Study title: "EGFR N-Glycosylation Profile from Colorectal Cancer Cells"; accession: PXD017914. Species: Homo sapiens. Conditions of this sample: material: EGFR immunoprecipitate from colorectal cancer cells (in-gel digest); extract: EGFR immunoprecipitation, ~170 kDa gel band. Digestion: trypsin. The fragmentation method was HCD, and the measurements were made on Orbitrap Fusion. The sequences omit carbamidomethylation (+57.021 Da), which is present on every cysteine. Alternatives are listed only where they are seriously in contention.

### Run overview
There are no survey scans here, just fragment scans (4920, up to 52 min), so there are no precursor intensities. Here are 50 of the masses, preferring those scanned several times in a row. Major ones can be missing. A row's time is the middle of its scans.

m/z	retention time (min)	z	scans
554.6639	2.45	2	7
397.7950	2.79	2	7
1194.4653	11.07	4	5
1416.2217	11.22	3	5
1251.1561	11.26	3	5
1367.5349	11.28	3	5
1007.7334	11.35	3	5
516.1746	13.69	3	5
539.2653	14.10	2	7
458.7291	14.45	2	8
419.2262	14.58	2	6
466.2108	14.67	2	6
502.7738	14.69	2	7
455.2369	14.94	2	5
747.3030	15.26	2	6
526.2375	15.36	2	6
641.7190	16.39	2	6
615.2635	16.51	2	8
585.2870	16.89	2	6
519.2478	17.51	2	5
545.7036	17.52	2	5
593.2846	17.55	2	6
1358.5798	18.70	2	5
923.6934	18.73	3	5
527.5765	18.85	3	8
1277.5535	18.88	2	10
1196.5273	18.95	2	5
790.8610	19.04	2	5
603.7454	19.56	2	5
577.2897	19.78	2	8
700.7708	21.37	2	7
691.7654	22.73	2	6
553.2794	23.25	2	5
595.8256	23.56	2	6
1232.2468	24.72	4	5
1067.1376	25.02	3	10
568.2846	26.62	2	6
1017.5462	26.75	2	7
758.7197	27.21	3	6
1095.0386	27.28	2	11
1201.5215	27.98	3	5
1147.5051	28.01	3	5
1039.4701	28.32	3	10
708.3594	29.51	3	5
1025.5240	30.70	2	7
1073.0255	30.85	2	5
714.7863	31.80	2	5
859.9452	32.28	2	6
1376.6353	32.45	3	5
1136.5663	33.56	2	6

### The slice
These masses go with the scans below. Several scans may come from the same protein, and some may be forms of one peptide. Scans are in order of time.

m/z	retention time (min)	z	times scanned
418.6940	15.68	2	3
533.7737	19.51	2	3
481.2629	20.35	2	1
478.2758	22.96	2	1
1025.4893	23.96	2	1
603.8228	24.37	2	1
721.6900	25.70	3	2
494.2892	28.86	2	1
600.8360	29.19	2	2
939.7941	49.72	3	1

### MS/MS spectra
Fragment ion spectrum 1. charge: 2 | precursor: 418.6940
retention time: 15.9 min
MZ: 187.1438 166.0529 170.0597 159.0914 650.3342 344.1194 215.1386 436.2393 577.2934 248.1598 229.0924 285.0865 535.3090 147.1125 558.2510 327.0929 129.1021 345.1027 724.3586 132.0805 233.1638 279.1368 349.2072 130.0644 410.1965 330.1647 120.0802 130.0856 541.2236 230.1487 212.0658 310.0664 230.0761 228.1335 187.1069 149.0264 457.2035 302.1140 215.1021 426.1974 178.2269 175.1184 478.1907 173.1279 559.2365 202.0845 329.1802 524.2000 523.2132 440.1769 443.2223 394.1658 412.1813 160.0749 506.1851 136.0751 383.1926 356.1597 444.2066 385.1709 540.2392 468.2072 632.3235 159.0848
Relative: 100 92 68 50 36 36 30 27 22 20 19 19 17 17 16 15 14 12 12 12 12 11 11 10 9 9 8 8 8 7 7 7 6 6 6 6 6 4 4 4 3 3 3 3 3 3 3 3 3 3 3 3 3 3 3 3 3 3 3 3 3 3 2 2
Matched peaks:
166.0529,y1
279.1368,y2
394.1658,y3
215.1386,b2
329.1802,b3
443.2223,b4
558.2510,b5
330.1647,y3-CH4SO
444.2066,y4-CH4SO
426.1974,b4-NH3
540.2392,b5-H2O
541.2236,b5-NH3
187.1438,a2
344.1194,internal-NND
457.2035,internal-LNND
First choice: TLNNDIM(+15.99)
Reliability: very high
Protein: Serine protease 1 (PRSS1, P00760, Bos taurus), a common contaminant

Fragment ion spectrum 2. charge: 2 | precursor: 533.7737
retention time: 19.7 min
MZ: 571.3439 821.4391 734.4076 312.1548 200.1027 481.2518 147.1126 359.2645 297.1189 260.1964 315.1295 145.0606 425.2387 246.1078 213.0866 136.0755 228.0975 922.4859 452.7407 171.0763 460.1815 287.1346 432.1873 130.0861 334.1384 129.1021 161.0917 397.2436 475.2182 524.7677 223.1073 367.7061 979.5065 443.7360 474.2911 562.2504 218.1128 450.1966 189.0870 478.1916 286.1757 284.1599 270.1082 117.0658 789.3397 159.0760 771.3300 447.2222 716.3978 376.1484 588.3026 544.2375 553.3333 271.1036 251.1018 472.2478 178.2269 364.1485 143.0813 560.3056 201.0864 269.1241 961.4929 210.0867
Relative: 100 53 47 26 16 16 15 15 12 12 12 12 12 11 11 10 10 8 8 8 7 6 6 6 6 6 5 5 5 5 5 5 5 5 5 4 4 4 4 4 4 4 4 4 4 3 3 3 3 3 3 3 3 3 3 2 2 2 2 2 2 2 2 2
Matched peaks:
147.1126,y1
260.1964,y2
359.2645,y3
474.2911,y4
571.3439,y5
286.1757,y5(2+)
734.4076,y6
367.7061,y6(2+)
821.4391,y7
922.4859,y8
979.5065,y9
145.0606,b2
246.1078,b3
129.1021,y1-H2O
130.0861,y1-NH3
553.3333,y5-H2O
716.3978,y6-H2O
452.7407,y8-H2O(2+)
961.4929,y9-H2O
481.2518,y9-H2O(2+)
228.0975,b3-H2O
315.1295,b4-H2O
478.1916,b5-H2O
789.3397,b8-H2O
117.0658,a2
218.1128,a3
524.7677,precursor-H2O(2+)
159.0760,internal-GT
161.0917,internal-TS-CO
171.0763,internal-TS-H2O
189.0870,internal-TS
213.0866,internal-PD
223.1073,internal-SY-CO
251.1018,internal-SY
312.1548,internal-PDV
376.1484,internal-YPD
425.2387,internal-PDVL
475.2182,internal-YPDV
136.0755,imm(Y)
First choice: SGTSYPDVLK
Reliability: very high
Protein: Serine protease 1 (PRSS1, P00760, Bos taurus), a common contaminant

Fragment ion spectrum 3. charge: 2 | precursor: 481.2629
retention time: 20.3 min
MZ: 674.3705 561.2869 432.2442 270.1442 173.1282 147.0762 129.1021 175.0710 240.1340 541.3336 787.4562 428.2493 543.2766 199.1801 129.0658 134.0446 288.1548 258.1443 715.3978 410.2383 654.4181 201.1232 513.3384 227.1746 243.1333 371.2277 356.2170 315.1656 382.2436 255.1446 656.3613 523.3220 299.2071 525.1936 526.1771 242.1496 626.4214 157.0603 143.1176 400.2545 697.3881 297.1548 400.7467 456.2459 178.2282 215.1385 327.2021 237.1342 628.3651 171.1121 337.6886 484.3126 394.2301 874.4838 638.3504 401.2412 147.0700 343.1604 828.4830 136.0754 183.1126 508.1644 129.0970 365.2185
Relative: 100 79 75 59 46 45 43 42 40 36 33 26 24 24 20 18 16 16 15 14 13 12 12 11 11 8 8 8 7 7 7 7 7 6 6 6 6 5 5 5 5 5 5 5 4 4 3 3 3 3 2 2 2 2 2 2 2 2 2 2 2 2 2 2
Matched peaks:
134.0446,y1
432.2442,y4
561.2869,y5
674.3705,y6
337.6886,y6(2+)
787.4562,y7
394.2301,y7(2+)
874.4838,y8
175.0710,b2
288.1548,b3
401.2412,b4
715.3978,b7
828.4830,b8
543.2766,y5-H2O
656.3613,y6-H2O
157.0603,b2-H2O
270.1442,b3-H2O
697.3881,b7-H2O
147.0762,a2
143.1176,internal-GL-CO
171.1121,internal-GL
173.1282,internal-SL-CO
183.1126,internal-SL-H2O
199.1801,internal-LL-CO
201.1232,internal-SL
215.1385,internal-LE-CO
227.1746,internal-LL
240.1340,internal-EK-H2O
243.1333,internal-LE
258.1443,internal-EK
297.1548,internal-EKG-H2O
299.2071,internal-KGL
315.1656,internal-EKG
356.2170,internal-LLE
371.2277,internal-LEK
428.2493,internal-LEKG
484.3126,internal-LLEK
First choice: SSLLEKGLD
Reliability: very high
Protein: Dermcidin (DCD, P81605), a common contaminant

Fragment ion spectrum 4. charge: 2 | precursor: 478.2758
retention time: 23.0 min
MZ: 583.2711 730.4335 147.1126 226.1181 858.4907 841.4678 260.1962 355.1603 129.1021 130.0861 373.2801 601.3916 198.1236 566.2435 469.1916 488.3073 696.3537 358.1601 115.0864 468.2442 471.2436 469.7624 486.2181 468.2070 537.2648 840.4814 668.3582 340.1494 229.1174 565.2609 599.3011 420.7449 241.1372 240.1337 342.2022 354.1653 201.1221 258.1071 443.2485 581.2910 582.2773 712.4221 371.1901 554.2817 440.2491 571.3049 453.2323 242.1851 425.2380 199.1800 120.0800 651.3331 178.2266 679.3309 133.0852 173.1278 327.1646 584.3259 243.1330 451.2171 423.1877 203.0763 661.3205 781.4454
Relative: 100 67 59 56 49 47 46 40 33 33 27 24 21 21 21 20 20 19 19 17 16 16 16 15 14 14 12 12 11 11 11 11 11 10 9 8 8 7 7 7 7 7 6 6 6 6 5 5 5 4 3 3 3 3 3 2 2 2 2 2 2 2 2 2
Matched peaks:
147.1126,y1
260.1962,y2
373.2801,y3
488.3073,y4
601.3916,y5
258.1071,b2
355.1603,b3
468.2442,b4
583.2711,b5
696.3537,b6
129.1021,y1-H2O
130.0861,y1-NH3
242.1851,y2-H2O
451.2171,b4-NH3
565.2609,b5-H2O
566.2435,b5-NH3
679.3309,b6-NH3
327.1646,a3
440.2491,a4
668.3582,a6
469.7624,precursor-NH3(2+)
198.1236,internal-QP-CO
201.1221,internal-LD-CO
226.1181,internal-QP
229.1174,internal-LD
342.2022,internal-LDL
First choice: EQPLDLIK
Reliability: high
Protein: Anoctamin-5 (ANO5, Q75V66)

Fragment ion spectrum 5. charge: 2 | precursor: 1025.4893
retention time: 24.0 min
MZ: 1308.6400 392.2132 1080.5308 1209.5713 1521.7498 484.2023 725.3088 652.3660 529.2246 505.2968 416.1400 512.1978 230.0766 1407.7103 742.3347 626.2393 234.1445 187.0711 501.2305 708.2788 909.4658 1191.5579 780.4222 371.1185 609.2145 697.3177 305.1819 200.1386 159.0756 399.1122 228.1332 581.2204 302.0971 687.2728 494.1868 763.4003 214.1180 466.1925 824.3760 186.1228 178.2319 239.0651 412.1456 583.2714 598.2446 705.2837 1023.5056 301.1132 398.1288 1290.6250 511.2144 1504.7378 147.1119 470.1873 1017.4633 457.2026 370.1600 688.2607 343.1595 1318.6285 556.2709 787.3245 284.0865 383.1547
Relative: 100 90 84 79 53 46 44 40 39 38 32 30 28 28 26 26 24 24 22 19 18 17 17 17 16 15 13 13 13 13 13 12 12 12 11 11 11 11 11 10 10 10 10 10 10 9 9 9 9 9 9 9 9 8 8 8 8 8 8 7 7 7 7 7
Matched peaks:
147.1119,y1
234.1445,y2
305.1819,y3
392.2132,y4
505.2968,y5
652.3660,y6
780.4222,y7
909.4658,y8
1023.5056,y9
1080.5308,y10
1209.5713,y11
1308.6400,y12
1407.7103,y13
1521.7498,y14
187.0711,b2
302.0971,b3
416.1400,b4
529.2246,b5
742.3347,b7
763.4003,y7-NH3
1191.5579,y11-H2O
1290.6250,y12-H2O
1504.7378,y14-NH3
284.0865,b3-H2O
398.1288,b4-H2O
399.1122,b4-NH3
511.2144,b5-H2O
512.1978,b5-NH3
626.2393,b6-NH3
725.3088,b7-NH3
824.3760,b8-NH3
159.0756,a2
501.2305,a5
186.1228,internal-NV-CO
200.1386,internal-NI-CO
214.1180,internal-NV
228.1332,internal-NI
230.0766,internal-DN
301.1132,internal-EGN
343.1595,internal-DNI
457.2026,internal-DNIN
First choice: GEDNINVVEGNEQFISASK
Reliability: very high
Protein: Serine protease 1 (PRSS1, P00760, Bos taurus), a common contaminant

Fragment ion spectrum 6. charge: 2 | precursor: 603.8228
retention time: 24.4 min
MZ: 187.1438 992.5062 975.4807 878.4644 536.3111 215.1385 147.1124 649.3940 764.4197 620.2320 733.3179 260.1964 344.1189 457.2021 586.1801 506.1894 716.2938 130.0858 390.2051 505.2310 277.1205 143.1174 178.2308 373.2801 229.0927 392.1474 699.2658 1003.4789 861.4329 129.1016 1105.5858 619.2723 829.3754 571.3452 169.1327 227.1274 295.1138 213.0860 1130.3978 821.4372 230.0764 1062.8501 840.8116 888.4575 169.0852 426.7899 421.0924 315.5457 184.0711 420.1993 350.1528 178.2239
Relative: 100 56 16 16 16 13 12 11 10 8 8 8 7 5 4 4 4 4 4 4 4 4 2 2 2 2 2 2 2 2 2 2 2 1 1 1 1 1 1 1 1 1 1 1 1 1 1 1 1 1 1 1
Relative to scan 1, the neutral mass is about 370.26 Da heavier. Recurring here: scan 1's b2. Moved by the same mass: scan 1's y1 to 536.3111 (y4 here), y2 to 649.3940 (y5 here), y3 to 764.4197 (y6 here).
Matched peaks:
147.1124,y1
260.1964,y2
373.2801,y3
536.3111,y4
649.3940,y5
764.4197,y6
878.4644,y7
992.5062,y8
1105.5858,y9
215.1385,b2
129.1016,y1-H2O
130.0858,y1-NH3
861.4329,y7-NH3
975.4807,y8-NH3
187.1438,a2
229.0927,internal-NN
230.0764,internal-ND
277.1205,internal-IM(+31.99)
344.1189,internal-NND
390.2051,internal-IM(+31.99)L
392.1474,internal-DIM(+31.99)
457.2021,internal-LNND
505.2310,internal-DIM(+31.99)L
506.1894,internal-NDIM(+31.99)
First choice: TLNNDIM(+31.99)LIK
Reliability: high
Protein: Serine protease 1 (PRSS1, P00760, Bos taurus), a common contaminant

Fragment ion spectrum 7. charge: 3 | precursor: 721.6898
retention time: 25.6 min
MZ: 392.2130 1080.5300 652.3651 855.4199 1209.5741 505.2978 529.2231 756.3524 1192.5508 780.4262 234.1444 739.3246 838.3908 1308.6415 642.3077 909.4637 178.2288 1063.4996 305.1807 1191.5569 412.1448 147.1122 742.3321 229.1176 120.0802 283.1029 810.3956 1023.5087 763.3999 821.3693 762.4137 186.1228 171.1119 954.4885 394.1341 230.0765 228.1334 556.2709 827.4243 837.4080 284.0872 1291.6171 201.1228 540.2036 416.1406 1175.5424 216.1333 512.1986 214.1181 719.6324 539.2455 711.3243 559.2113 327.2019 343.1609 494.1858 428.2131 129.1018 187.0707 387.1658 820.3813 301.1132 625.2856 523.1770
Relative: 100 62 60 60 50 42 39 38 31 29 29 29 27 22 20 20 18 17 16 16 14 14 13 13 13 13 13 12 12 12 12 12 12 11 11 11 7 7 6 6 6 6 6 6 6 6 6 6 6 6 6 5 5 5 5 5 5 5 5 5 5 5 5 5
Compared with scan 5, this peptide measures about 113.08 Da heavier. Shared peaks include that scan's y5, y6, y7, y8, y9, y10, y11 and y12. Moved by the same mass: that scan's b4 to 529.2231 (b5 here), b5 to 642.3077 (b6 here), b7 to 855.4199 (b8 here).
Matched peaks:
147.1122,y1
234.1444,y2
305.1807,y3
392.2130,y4
505.2978,y5
652.3651,y6
780.4262,y7
909.4637,y8
1023.5087,y9
1080.5300,y10
1209.5741,y11
1308.6415,y12
171.1119,b2
529.2231,b5
642.3077,b6
756.3524,b7
855.4199,b8
954.4885,b9
129.1018,y1-H2O
216.1333,y2-H2O
762.4137,y7-H2O
763.3999,y7-NH3
1063.4996,y10-NH3
1191.5569,y11-H2O
1192.5508,y11-NH3
1291.6171,y12-NH3
512.1986,b5-NH3
625.2856,b6-NH3
739.3246,b7-NH3
837.4080,b8-H2O
838.3908,b8-NH3
827.4243,a8
186.1228,internal-NV-CO
187.0707,internal-GE
201.1228,internal-IS
214.1181,internal-NV
228.1334,internal-NI
229.1176,internal-VE
230.0765,internal-DN
283.1029,internal-EGN-H2O
301.1132,internal-EGN
327.2019,internal-INV
343.1609,internal-DNI
416.1406,internal-GEDN
120.0802,imm(F)
First choice: LGEDNINVVEGNEQFISASK
Reliability: very high
Protein: Serine protease 1 (PRSS1, P00760, Bos taurus), a common contaminant

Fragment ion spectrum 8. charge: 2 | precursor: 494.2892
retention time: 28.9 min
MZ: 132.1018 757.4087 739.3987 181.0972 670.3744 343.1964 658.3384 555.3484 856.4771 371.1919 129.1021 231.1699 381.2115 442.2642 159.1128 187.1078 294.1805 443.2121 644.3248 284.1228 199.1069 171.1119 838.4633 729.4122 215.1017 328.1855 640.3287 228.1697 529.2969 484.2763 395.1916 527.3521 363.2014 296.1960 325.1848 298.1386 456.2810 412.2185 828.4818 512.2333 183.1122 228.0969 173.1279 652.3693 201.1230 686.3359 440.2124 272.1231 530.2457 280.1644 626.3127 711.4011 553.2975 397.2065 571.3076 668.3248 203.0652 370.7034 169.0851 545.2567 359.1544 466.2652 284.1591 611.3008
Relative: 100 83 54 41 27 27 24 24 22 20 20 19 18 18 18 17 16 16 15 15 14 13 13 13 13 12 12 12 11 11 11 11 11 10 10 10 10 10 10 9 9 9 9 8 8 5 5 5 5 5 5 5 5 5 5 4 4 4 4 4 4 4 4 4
Matched peaks:
132.1018,y1
231.1699,y2
228.1697,b2
343.1964,b3
442.2642,b4
555.3484,b5
670.3744,b6
757.4087,b7
856.4771,b8
325.1848,b3-H2O
652.3693,b6-H2O
739.3987,b7-H2O
838.4633,b8-H2O
527.3521,a5
729.4122,a7
828.4818,a8
159.1128,internal-SV-CO
187.1078,internal-SV
203.0652,internal-DS
215.1017,internal-DV
328.1855,internal-DVL
443.2121,internal-DVLD
456.2810,internal-KDVL
First choice: VKDVLDSVL
Reliability: very high
Protein: Dermcidin (DCD, P81605), a common contaminant

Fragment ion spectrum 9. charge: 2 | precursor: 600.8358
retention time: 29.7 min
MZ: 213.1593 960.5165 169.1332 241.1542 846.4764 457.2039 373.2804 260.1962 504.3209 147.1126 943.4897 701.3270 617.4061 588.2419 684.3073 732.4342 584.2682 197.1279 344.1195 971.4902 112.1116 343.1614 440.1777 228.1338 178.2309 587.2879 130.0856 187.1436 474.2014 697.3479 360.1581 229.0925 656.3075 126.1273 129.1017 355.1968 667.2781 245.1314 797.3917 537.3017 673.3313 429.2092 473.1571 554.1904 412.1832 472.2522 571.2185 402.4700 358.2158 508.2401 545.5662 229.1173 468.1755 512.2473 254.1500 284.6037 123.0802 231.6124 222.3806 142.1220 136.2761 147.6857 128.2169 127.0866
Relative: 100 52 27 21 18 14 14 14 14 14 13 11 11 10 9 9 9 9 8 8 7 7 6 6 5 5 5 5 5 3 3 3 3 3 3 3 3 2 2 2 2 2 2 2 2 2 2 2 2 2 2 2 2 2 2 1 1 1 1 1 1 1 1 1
Against scan 6, the neutral mass is about 5.97 Da lighter. The peaks in common include scan 6's y1, y2 and y3.
Matched peaks:
147.1126,y1
260.1962,y2
373.2804,y3
504.3209,y4
617.4061,y5
732.4342,y6
846.4764,y7
960.5165,y8
537.3017,y9(2+)
241.1542,b2
355.1968,b3
584.2682,b5
697.3479,b6
129.1017,y1-H2O
130.0856,y1-NH3
943.4897,y8-NH3
472.2522,y8-NH3(2+)
213.1593,a2
228.1338,internal-LN
229.0925,internal-NN
229.1173,internal-DI
245.1314,internal-IM
343.1614,internal-NDI
344.1195,internal-NND
358.2158,internal-IML
360.1581,internal-DIM
457.2039,internal-LNND
474.2014,internal-NDIM
First choice: (+26.02)-TLNNDIMLIK
Reliability: moderate
Protein: Serine protease 1 (PRSS1, P00760, Bos taurus), a common contaminant, if the peptide is right

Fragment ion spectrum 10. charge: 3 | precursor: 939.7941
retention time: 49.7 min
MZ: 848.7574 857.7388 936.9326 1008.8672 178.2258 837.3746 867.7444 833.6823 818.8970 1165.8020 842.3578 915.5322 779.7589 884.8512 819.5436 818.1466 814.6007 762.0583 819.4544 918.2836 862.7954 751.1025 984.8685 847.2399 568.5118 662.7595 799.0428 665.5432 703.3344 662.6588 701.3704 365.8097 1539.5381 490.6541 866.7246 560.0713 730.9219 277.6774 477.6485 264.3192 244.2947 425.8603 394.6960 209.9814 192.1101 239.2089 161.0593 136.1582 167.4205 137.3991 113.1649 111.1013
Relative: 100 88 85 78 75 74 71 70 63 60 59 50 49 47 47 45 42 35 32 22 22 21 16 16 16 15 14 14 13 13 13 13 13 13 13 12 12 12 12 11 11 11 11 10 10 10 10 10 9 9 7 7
Matched peaks:
936.9326,y17(2+)
First choice: FSGLPLNASGSDSDLYFTQGDNRIGGK with an M+1 precursor
Reliability: low
Other possibilities: RLSRPLECSCFRTSIWDETLYK, very low
Another sequence also explains some of the peaks.
Protein: Ferroxidase HEPHL1 (HEPHL1, Q6MZM0), if the peptide is right

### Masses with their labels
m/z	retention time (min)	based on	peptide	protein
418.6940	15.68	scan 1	TLNNDIM(+15.99)	PRSS1 of Bos taurus, a contaminant
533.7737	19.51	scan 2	SGTSYPDVLK	PRSS1 of Bos taurus, a contaminant
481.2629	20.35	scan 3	SSLLEKGLD	DCD, a contaminant
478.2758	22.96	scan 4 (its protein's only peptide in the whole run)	EQPLDLIK	ANO5 (rests on one peptide)
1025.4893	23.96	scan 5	GEDNINVVEGNEQFISASK	PRSS1 of Bos taurus, a contaminant
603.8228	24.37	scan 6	TLNNDIM(+31.99)LIK	PRSS1 of Bos taurus, a contaminant
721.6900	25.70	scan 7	LGEDNINVVEGNEQFISASK	PRSS1 of Bos taurus, a contaminant
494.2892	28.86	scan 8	VKDVLDSVL	DCD, a contaminant
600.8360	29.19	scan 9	(+26.02)-TLNNDIMLIK (uncertain)	PRSS1 of Bos taurus, a contaminant, if the peptide is right
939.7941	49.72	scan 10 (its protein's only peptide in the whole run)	FSGLPLNASGSDSDLYFTQGDNRIGGK with an M+1 precursor (uncertain)	HEPHL1, if the peptide is right (rests on one peptide)

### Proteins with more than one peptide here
- Scans 1, 2, 5, 6 and 7: 5 peptides of Serine protease 1 (PRSS1, P00760, Bos taurus), a common contaminant. These scans cover residues 73-92, 103-112 and 150-159 of its 246 residues. Scan 9 may belong here too.
- Scans 3 and 8: 2 peptides of Dermcidin (DCD, P81605), a common contaminant. These scans cover residues 63-71 and 102-110 of its 110 residues.